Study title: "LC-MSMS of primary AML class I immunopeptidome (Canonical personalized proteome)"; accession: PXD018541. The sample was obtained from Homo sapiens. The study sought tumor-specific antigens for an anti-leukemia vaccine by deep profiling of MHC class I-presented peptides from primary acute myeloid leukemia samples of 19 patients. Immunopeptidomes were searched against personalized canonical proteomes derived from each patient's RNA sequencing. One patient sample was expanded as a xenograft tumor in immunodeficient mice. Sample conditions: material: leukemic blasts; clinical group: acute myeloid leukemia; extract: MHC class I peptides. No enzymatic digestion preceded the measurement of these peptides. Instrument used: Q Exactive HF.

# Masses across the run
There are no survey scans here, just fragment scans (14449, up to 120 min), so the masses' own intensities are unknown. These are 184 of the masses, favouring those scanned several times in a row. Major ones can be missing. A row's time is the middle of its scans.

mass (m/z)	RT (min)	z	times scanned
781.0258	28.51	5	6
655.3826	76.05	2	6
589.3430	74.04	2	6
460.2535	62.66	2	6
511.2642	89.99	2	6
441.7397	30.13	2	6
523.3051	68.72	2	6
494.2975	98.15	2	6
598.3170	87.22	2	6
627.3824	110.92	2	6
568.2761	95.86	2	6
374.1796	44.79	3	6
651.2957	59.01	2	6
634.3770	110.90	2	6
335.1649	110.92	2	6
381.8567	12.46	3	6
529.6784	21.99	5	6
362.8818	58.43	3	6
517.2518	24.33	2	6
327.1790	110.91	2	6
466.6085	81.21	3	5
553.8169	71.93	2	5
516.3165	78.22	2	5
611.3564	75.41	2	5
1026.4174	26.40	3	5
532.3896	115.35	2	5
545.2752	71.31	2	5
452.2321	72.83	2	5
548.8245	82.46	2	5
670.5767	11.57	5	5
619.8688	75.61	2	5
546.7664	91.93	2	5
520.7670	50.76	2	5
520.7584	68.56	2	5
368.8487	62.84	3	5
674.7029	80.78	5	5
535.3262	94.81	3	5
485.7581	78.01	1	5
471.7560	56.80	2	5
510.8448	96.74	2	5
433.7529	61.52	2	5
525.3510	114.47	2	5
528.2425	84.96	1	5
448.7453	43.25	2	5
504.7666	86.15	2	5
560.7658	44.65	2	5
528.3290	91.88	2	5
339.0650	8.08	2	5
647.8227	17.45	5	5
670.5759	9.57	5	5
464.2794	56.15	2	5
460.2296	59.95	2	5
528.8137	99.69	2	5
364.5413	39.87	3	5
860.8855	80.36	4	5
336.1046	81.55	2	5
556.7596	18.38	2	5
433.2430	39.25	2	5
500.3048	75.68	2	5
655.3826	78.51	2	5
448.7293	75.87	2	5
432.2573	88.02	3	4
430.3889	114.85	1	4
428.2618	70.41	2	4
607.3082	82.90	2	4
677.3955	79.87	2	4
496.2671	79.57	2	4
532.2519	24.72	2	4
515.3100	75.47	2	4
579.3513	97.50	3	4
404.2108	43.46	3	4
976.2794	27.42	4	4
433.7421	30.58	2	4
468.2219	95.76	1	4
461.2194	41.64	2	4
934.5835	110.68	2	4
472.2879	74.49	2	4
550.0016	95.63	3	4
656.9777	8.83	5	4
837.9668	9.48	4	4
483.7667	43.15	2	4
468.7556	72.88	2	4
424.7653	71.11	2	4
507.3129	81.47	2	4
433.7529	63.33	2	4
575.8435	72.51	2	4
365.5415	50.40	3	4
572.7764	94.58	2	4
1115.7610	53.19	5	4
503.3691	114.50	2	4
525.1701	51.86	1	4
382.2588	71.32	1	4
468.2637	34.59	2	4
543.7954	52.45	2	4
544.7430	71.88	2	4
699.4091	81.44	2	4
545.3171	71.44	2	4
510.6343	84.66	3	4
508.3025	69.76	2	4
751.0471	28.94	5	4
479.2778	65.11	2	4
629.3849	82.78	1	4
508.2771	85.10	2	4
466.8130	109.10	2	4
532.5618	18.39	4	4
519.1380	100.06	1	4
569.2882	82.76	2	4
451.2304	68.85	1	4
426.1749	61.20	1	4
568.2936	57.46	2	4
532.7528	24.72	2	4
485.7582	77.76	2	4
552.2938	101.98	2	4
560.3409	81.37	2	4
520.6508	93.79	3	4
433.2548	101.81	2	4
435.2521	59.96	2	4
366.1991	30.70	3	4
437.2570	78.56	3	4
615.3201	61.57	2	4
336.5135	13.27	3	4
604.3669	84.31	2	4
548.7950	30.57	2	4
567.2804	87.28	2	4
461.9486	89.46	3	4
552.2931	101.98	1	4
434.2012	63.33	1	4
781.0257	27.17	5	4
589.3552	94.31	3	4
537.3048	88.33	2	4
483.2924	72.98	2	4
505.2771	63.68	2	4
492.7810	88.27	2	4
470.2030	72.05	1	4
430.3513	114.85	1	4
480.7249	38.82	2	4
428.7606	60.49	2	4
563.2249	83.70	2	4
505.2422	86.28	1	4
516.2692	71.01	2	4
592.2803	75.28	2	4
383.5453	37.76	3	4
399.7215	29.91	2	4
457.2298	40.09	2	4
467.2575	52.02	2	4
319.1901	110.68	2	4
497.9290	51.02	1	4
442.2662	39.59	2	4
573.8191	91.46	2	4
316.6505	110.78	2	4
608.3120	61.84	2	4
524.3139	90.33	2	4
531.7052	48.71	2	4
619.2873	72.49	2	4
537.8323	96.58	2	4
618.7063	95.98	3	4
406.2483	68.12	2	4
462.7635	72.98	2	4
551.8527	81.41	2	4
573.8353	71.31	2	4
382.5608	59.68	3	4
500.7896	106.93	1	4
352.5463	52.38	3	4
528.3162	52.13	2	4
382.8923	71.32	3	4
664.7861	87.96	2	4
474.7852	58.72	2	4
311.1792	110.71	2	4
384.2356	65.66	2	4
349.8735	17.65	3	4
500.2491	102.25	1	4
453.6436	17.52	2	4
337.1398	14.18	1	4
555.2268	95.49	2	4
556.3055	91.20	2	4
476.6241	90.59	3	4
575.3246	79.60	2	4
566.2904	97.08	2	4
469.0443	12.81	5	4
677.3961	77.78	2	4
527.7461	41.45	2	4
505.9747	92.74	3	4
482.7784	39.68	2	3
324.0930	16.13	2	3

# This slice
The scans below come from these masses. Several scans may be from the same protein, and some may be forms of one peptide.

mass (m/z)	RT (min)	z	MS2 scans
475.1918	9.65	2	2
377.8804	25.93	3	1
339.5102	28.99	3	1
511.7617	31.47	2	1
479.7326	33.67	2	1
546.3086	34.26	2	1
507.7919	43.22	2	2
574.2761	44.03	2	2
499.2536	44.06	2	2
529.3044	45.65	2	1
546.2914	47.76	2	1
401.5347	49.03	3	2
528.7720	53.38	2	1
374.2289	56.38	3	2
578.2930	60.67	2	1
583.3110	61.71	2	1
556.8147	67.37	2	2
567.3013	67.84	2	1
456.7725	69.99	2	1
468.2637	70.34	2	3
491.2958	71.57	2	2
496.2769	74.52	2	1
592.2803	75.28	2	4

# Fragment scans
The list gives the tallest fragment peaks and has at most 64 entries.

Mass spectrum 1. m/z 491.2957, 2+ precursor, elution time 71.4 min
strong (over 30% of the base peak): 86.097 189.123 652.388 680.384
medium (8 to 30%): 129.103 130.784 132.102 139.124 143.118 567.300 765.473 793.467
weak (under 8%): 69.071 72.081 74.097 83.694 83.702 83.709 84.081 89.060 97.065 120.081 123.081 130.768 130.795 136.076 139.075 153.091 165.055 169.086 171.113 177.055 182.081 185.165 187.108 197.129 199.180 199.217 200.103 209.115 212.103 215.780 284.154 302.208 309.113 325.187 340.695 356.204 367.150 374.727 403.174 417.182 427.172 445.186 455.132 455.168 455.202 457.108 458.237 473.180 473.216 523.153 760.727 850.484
Peak identities: imm. L/I (86.097); b6 (680.384); y2 (189.123); a6 (652.388); a7 (765.473); b7 (793.467); y1 (132.102); b5 (567.300); y2-H2O (171.113); b8 (850.484); b3 (356.204); PNL internal (325.187); b6(2+) (340.695); b2 (200.103); y3 (302.208); PN internal (212.103); b5(2+) (284.154)
Likeliest peptide: AQRPNLIGL
Conf.: 0.99

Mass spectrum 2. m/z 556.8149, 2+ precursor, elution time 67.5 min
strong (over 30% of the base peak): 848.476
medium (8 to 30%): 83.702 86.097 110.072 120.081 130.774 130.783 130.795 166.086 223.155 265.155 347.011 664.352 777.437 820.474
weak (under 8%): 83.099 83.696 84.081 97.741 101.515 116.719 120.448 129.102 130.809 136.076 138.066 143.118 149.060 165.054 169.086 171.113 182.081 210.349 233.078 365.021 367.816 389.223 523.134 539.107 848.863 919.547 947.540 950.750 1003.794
Peak identities: b7 (848.476); y1 (166.086); imm. L/I (86.097); imm. F (120.081); imm. H (110.072); b6 (777.437); b5 (664.352); y2 (265.155); a2 (223.155); AV-CO internal (143.118); a8 (919.547); b8 (947.540); AV internal (171.113); b6(2+) (389.223)
Likeliest peptide: HIRQELAVF
Conf.: 0.99

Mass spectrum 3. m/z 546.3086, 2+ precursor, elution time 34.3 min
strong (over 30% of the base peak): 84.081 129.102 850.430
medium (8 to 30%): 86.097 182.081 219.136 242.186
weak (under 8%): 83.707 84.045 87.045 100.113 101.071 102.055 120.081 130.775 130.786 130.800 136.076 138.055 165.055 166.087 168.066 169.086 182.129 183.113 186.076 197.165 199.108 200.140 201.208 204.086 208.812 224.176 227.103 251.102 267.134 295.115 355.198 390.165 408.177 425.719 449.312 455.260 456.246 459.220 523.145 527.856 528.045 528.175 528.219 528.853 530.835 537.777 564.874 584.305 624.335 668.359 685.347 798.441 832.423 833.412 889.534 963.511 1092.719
Peak identities: y7 (850.430); imm. K-NH3 (84.081); imm. L/I (86.097); b2 (242.186); PEKTQT internal (685.347); PEK internal (355.198); PEKTQ internal (584.305); b2-H2O (224.176); y5 (624.335); imm. E-H2O (84.045); PEKT internal (456.246); y8 (963.511); imm. F (120.081); imm. Q (101.071); y7-NH3 (833.412); y7-H2O (832.423); y7(2+) (425.719); y1 (166.087); imm. E (102.055); y2 (267.134); b8-NH3(2+) (455.260)
Likeliest peptide: KLPEKTQTF
Conf.: 0.99

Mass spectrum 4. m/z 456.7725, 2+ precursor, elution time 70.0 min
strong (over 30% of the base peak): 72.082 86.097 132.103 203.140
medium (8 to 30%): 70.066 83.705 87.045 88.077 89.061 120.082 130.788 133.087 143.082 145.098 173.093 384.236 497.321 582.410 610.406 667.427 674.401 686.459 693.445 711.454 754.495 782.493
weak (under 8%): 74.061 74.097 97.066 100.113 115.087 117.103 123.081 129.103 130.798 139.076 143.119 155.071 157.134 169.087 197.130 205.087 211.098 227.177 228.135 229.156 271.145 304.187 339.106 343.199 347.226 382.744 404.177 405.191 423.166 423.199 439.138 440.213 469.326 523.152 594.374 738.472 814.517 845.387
Peak identities: no ion series assigned
Likeliest peptide: none found

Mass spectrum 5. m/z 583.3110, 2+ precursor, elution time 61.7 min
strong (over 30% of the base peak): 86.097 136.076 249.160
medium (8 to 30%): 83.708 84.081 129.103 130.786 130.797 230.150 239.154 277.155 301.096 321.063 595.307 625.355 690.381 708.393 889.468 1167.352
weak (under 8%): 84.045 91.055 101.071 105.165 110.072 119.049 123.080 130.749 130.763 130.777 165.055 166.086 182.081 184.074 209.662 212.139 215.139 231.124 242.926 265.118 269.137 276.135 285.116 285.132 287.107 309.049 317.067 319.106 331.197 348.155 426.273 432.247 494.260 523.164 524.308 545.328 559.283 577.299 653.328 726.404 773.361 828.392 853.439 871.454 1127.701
Peak identities: a2 (249.160); imm. Y (136.076); imm. L/I (86.097); b2 (277.155); y6-H2O (708.393); y7 (889.468); TK internal (230.150); imm. K-NH3 (84.081); y5 (625.355); y1 (182.081); b7 (871.454); y6 (726.404); TK-H2O internal (212.139); YTTK internal (494.260); TTK internal (331.197); y4 (524.308); YT internal (265.118); b7-H2O (853.439); TL internal (215.139); TTKT internal (432.247)
Likeliest peptide: YIYTTKTLY
Conf.: 0.99

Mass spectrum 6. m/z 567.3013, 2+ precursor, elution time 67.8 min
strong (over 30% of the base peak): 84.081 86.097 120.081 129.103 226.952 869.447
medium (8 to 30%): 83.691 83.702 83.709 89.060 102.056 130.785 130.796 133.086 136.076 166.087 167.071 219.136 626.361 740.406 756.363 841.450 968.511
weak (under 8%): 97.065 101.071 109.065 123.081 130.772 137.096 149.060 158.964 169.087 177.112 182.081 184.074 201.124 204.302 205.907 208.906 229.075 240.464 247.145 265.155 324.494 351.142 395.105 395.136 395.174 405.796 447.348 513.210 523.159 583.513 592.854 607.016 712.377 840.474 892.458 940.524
Peak identities: b7 (869.447); imm. L/I (86.097); imm. F (120.081); y1 (166.087); b6 (740.406); imm. E (102.056); b8 (968.511); a7 (841.450); b5 (626.361); y2 (265.155); y7 (892.458); a8 (940.524); y2-H2O (247.145); imm. Q (101.071)
Likeliest peptide: LQRDLNEVF
Conf.: 0.99

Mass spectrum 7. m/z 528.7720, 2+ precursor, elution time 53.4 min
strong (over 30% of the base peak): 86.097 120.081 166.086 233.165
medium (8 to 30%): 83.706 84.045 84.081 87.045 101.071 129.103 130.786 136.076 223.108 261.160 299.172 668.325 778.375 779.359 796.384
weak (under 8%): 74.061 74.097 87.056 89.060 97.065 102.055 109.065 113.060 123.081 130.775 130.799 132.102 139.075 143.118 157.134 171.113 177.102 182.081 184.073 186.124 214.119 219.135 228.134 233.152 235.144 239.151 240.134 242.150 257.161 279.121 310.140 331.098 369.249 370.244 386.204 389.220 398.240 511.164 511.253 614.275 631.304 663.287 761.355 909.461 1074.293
Peak identities: imm. F (120.081); a2 (233.165); imm. L/I (86.097); y1 (166.086); y7-NH3 (779.359); y2 (223.108); y7 (796.384); imm. K-NH3 (84.081); y6 (668.325); b2 (261.160); y7-H2O (778.375); imm. Q (101.071); imm. E-H2O (84.045); LQK internal (370.244); LQ internal (242.150); imm. E (102.055); y8 (909.461); b3 (389.220); QK internal (257.161); imm. T (74.061); QKE internal (386.204); y3 (310.140)
Likeliest peptide: FLQKETSGF
Conf.: 0.99

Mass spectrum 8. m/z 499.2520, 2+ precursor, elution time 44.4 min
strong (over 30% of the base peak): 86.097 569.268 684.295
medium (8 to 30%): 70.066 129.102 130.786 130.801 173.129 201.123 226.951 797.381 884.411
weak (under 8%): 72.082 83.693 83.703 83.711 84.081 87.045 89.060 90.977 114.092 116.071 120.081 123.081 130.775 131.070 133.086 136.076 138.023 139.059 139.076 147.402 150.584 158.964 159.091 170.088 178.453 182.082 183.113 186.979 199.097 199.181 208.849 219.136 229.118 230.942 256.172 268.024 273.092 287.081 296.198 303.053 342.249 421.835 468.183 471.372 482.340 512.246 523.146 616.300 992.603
Peak identities: imm. L/I (86.097); y6 (684.295); y5 (569.268); a2 (173.129); b2 (201.123); y7 (797.381); y8 (884.411); imm. Y (136.076); y1 (182.082); y4 (512.246); ID internal (229.118); b2-H2O (183.113); b3-H2O (296.198)
Likeliest peptide: ISIDGSRSY
Conf.: 0.99

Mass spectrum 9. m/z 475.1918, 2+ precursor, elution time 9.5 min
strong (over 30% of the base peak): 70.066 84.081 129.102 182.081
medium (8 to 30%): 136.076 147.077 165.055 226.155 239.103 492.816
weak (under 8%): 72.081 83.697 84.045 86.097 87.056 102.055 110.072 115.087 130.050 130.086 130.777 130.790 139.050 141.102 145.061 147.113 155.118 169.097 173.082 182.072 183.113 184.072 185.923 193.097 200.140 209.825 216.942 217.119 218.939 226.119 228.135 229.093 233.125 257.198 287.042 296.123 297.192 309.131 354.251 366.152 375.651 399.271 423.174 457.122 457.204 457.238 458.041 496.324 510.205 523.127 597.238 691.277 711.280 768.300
Peak identities: y1 (182.081); imm. Y (136.076); y2 (239.103); b11 (768.300); imm. H (110.072); b5 (366.152); a2 (87.056); b4 (309.131); b10 (711.280); b7 (510.205); b6 (423.174); b8 (597.238); y3 (296.123); b11-H2O(2+) (375.651)
Likeliest peptide: GGGHGGSSGGGY
Conf.: 0.99

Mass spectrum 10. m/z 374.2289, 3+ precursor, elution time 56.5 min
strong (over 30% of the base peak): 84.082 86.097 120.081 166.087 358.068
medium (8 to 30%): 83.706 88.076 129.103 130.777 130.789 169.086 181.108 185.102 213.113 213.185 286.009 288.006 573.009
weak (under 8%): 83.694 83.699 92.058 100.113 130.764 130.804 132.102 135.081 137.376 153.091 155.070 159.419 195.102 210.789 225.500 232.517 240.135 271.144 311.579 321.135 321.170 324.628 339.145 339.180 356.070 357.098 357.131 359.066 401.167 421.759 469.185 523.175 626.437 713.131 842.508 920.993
Peak identities: imm. F (120.081); y1 (166.087); imm. L/I (86.097); imm. K-NH3 (84.082); b7 (842.508); b5 (626.437); b7(2+) (421.759); b2-NH3 (240.135)
Likeliest peptide: KQKKISELF
Conf.: 0.90

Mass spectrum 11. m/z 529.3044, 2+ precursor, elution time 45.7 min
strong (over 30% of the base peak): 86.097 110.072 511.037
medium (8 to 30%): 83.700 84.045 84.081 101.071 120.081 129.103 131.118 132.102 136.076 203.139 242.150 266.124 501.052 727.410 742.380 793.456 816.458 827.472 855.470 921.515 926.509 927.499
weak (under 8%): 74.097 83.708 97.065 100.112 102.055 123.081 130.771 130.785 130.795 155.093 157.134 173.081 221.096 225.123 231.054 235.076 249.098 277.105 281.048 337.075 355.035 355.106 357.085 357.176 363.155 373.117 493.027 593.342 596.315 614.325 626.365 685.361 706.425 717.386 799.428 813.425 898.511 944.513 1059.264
Peak identities: imm. L/I (86.097); y7 (816.458); b7 (855.470); y1 (132.102); b2 (242.150); y2 (203.139); imm. Q (101.071); b8 (926.509); imm. E-H2O (84.045); y8-NH3 (927.499); a7 (827.472); b6 (727.410); b2-NH3 (225.123); a8 (898.511); y8 (944.513); y7-NH3 (799.428); y6 (717.386); b5 (626.365); imm. E (102.055)
Likeliest peptide: IQVRETQAL
Conf.: 0.99
Likely also present: HQSLAIARY [z=2] - b2 (266.124); y5 (593.342); y6 (706.425); y7 (793.456); y8 (921.515)

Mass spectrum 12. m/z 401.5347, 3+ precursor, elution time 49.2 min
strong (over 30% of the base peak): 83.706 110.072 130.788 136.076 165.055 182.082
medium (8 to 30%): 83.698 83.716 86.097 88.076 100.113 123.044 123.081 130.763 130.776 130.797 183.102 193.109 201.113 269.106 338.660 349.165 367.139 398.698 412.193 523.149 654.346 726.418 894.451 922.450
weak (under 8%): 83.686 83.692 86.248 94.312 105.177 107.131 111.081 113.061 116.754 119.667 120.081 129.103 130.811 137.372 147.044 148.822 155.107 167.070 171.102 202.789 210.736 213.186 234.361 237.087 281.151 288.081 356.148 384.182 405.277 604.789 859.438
Peak identities: imm. Y (136.076); y1 (182.082); imm. H (110.072); a7 (894.451); b2 (269.106); b7 (922.450); b6(2+) (412.193); b5(2+) (338.660); imm. F (120.081); y2 (281.151)
Likeliest peptide: HMHNRFVVY
Conf.: 0.99

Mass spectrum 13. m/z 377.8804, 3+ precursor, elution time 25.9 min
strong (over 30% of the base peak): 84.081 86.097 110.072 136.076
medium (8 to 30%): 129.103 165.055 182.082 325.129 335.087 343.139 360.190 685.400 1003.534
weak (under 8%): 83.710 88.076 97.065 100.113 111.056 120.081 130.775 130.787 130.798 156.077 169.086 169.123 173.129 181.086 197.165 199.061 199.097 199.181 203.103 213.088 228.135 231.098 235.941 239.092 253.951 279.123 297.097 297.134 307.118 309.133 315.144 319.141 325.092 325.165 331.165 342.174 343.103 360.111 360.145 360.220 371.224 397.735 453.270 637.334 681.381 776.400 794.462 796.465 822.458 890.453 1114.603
Peak identities: imm. K-NH3 (84.081); imm. L/I (86.097); imm. Y (136.076); imm. H (110.072); y1 (182.082); y8 (1003.534); y6 (776.400); y7 (890.453); y2 (319.141); b7-NH3 (796.465)
Likeliest peptide: KLNVRTTHY
Conf.: 0.99

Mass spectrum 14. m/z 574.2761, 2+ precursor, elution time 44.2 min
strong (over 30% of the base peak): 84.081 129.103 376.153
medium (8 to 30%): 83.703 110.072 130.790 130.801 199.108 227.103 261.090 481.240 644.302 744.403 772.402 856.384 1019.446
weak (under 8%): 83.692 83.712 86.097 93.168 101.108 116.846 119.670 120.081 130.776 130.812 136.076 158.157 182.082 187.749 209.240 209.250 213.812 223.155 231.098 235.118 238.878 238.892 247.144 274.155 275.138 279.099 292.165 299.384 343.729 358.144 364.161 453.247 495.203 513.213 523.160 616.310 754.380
Peak identities: imm. K-NH3 (84.081); y3 (376.153); b6 (772.402); imm. H (110.072); y7 (856.384); y8 (1019.446); TEIH internal (481.240); a6 (744.403); y2-H2O (261.090); y4 (513.213); imm. Y (136.076); imm. L/I (86.097); y4-H2O (495.203); b6-H2O (754.380); b2 (292.165); y3-H2O (358.144); y2 (279.099); HPE internal (364.161); a1 (101.108); b2-NH3 (275.138); b2-H2O (274.155)
Likeliest peptide: KYTEIHPEM
Conf.: 0.99

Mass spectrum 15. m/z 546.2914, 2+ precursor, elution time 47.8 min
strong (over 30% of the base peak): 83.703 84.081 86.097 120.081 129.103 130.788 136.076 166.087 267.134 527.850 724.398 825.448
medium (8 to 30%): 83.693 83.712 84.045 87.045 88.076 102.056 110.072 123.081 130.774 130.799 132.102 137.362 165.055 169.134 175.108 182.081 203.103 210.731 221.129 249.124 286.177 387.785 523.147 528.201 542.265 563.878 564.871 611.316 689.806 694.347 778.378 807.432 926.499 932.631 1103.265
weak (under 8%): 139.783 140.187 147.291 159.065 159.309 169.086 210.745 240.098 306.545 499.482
Peak identities: imm. L/I (86.097); y2 (267.134); y1 (166.087); imm. F (120.081); imm. K-NH3 (84.081); b7 (825.448); b6 (724.398); a1 (84.045); TT internal (203.103); b7-H2O (807.432); b5 (611.316); y2-H2O (249.124); b8 (926.499); TT-CO internal (175.108); b2 (240.098)
Likeliest peptide: [Gln->pyro-Glu]-QQKKDLTTF
Conf.: 0.99

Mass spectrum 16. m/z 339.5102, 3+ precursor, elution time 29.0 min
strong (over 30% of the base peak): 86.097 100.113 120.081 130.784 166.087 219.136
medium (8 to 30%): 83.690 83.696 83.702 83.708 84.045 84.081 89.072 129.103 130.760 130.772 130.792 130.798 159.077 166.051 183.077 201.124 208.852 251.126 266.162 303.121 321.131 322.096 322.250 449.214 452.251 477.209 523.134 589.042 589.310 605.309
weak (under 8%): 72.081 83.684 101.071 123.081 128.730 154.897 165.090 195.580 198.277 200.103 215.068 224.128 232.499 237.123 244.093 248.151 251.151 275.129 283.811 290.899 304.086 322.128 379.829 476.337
Peak identities: imm. F (120.081); y1 (166.087); imm. L/I (86.097); y4 (452.251); y5 (589.310); imm. K-NH3 (84.081); imm. Q-NH3 (84.045); b2-NH3 (183.077); b2 (200.103); imm. Q (101.071); y2 (237.123)
Likeliest peptide: AQDLHKSAF
Conf.: 0.99

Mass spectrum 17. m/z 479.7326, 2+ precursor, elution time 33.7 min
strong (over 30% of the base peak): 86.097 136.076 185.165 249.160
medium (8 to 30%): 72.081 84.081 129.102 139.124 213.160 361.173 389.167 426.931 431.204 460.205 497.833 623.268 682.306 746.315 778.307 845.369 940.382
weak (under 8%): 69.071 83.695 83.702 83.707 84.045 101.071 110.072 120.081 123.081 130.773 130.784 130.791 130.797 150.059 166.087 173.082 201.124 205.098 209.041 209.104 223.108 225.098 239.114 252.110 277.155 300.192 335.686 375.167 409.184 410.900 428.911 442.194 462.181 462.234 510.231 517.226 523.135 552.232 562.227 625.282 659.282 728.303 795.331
Peak identities: imm. L/I (86.097); imm. Y (136.076); a2 (249.160); y7 (682.306); y4 (431.204); y8 (845.369); GGHH internal (389.167); imm. H (110.072); imm. F (120.081); y1 (166.087); GGH internal (252.110); HA internal (209.104); b2 (277.155); y2 (223.108); y2-H2O (205.098); y6 (625.282)
Likeliest peptide: IYGGHHAGF
Conf.: 0.98

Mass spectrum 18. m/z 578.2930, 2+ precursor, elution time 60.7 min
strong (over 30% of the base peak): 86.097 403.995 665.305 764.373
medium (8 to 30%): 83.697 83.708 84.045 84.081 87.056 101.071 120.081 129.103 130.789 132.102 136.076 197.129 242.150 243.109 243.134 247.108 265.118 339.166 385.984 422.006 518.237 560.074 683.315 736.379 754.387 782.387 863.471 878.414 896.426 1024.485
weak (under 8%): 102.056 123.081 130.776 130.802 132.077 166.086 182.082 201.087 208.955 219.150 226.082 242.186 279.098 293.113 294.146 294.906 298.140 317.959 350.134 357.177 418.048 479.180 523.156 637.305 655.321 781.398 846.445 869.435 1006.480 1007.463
Peak identities: b6-H2O (764.373); imm. L/I (86.097); b5-H2O (665.305); b7 (896.426); b6 (782.387); imm. F (120.081); b4-H2O (518.237); a2 (265.118); imm. Y (136.076); b7-H2O (878.414); imm. E-H2O (84.045); y2-NH3 (243.134); imm. Q (101.071); y2-H2O (242.150); NQ internal (243.109); y1 (132.102); a6 (754.387); y7 (863.471); b8 (1024.485); imm. N (87.056); b5 (683.315); a1 (102.056); y7-NH3 (846.445); b2 (293.113); b8-NH3 (1007.463); y3-NH3 (357.177); b8-H2O (1006.480); a5 (655.321)
Likeliest peptide: EYSRFVNQI
Conf.: 0.99

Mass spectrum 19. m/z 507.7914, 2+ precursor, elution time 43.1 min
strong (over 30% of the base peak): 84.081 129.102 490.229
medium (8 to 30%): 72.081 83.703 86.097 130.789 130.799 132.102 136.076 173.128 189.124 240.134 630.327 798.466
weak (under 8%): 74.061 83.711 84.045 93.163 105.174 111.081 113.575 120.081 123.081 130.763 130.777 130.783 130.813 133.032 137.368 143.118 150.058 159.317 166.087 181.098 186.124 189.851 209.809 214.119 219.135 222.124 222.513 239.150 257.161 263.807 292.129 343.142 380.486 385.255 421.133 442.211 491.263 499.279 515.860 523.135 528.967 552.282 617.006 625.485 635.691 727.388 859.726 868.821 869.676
Peak identities: imm. K-NH3 (84.081); imm. L/I (86.097); imm. V (72.081); y2 (189.124); y6 (630.327); y1 (132.102); b2-NH3 (240.134); PMN internal (343.142); b2-H2O (239.150); precursor-NH3(2+) (499.279); b2 (257.161); b3 (385.255); b6 (727.388); imm. Q-NH3 (84.045); PMNV internal (442.211)
Likeliest peptide: KQKPMNVGL
Conf.: 0.99

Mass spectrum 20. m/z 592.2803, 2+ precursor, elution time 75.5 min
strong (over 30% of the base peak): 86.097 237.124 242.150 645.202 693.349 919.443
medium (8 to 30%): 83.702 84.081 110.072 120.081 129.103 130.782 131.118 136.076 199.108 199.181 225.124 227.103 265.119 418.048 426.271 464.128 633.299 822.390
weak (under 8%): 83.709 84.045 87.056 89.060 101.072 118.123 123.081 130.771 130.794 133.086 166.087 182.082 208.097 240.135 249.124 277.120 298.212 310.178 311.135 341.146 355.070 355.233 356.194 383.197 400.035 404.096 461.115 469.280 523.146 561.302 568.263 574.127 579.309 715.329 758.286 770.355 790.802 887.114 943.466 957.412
Peak identities: y7 (919.443); y2 (237.124); y5 (693.349); y6 (822.390); imm. F (120.081); imm. Y (136.076); b2 (265.119); y1 (166.087); imm. E-H2O (84.045); y4 (579.309); PEN internal (341.146); imm. N (87.056)
Likeliest peptide: TYPENWRAF
Conf.: 0.99

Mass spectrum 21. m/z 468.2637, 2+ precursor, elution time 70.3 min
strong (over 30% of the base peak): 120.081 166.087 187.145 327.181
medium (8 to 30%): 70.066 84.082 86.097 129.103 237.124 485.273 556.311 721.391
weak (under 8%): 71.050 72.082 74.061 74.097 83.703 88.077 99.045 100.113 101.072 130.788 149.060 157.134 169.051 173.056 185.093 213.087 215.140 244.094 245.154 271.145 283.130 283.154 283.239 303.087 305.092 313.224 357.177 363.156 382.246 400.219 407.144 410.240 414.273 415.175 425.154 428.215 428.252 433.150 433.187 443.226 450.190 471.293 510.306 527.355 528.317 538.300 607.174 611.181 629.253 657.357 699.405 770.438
Peak identities: y1 (166.087); imm. F (120.081); a2 (187.145); imm. K-NH3 (84.082); imm. L/I (86.097); y7 (721.391); y2 (237.124); b2 (215.140); a1 (74.061); KALD internal (428.252); b7 (699.405); DGA internal (244.094); b4 (414.273); b5 (527.355); ALDG internal (357.177); IKA internal (313.224); DG internal (173.056); b8 (770.438)
Likeliest peptide: TIKALDGAF
Conf.: 0.98

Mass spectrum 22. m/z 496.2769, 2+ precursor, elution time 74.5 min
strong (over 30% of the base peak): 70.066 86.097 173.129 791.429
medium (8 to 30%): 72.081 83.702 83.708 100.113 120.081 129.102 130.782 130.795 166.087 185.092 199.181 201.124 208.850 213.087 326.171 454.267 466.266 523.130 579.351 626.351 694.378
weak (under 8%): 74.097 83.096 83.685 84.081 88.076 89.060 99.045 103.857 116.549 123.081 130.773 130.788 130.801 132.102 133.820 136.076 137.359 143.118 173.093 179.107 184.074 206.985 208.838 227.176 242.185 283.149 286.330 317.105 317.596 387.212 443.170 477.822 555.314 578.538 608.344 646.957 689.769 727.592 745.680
Peak identities: a2 (173.129); y7 (791.429); imm. P (70.066); imm. L/I (86.097); PD internal (213.087); y5 (579.351); y1 (166.087); b2 (201.124); IPD internal (326.171); y6 (694.378); imm. F (120.081); PDIK internal (454.267); PDIKTA internal (626.351); y4 (466.266); PD-CO internal (185.092); imm. K-NH3 (84.081); PDIKT internal (555.314); y7-H2O(2+) (387.212); TA internal (173.093); IK internal (242.185)
Likeliest peptide: SIPDIKTAF
Conf.: 0.99

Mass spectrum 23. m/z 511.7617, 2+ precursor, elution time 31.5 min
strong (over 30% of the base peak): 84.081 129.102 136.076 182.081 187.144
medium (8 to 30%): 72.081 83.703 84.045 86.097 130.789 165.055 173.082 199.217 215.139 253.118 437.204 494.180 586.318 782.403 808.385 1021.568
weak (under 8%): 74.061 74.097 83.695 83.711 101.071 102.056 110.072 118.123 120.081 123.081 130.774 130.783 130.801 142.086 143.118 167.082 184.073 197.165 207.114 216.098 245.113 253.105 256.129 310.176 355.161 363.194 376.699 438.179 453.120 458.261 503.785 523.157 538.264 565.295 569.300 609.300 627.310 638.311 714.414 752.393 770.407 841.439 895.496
Peak identities: y1 (182.081); imm. K-NH3 (84.081); a2 (187.144); imm. Y (136.076); y7 (808.385); imm. L/I (86.097); y2 (253.118); b5 (586.318); b2 (215.139); y4 (437.204); imm. Q-NH3 (84.045); a1 (74.061); imm. Q (101.071); b7-H2O(2+) (376.699); b8 (841.439); PSA internal (256.129); b7 (770.407); b4 (458.261); b7-H2O (752.393)
Likeliest peptide: TLKDQPSAY
Conf.: 0.99

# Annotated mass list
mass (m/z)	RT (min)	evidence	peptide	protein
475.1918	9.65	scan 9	GGGHGGSSGGGY	KRT10 (or a close relative), a contaminant
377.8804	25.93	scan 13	KLNVRTTHY	DKC1
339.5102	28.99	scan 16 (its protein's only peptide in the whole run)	AQDLHKSAF	ALDH3B1 (rests on one peptide)
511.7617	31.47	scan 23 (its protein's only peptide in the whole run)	TLKDQPSAY	TSFM (rests on one peptide)
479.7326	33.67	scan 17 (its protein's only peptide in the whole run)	IYGGHHAGF	OLIG2 (rests on one peptide)
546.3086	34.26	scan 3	KLPEKTQTF	INTS14
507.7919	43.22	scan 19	KQKPMNVGL	DDX18
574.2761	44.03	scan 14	KYTEIHPEM	CD38
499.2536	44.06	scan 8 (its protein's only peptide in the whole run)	ISIDGSRSY	SMC6 (rests on one peptide)
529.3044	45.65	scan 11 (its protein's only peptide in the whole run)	IQVRETQAL	EIF4A3 (rests on one peptide)
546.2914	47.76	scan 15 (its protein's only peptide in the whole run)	[Gln->pyro-Glu]-QQKKDLTTF	TAOK3 (rests on one peptide)
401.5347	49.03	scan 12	HMHNRFVVY	GRK2 (or a close relative)
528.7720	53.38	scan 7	FLQKETSGF	RBM27
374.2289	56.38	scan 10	KQKKISELF	POLE
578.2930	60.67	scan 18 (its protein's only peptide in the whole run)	EYSRFVNQI	KHDC4 (rests on one peptide)
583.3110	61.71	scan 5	YIYTTKTLY	POLR3C
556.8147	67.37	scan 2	HIRQELAVF	TLN1
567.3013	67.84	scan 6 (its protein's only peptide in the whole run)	LQRDLNEVF	TENT4B (or a close relative) (rests on one peptide)
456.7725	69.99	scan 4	not assigned	-
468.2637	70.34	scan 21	TIKALDGAF	TLN1
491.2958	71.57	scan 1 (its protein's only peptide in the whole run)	AQRPNLIGL	RBM26 (rests on one peptide)
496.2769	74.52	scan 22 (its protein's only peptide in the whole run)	SIPDIKTAF	ARFRP1 (rests on one peptide)
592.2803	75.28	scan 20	TYPENWRAF	EEF1G

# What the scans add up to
- Scans 2 and 21: 2 peptides of Talin-1 (TLN1, Q9Y490). These scans cover residues 1542-1550 and 2152-2160 of its 2541 residues.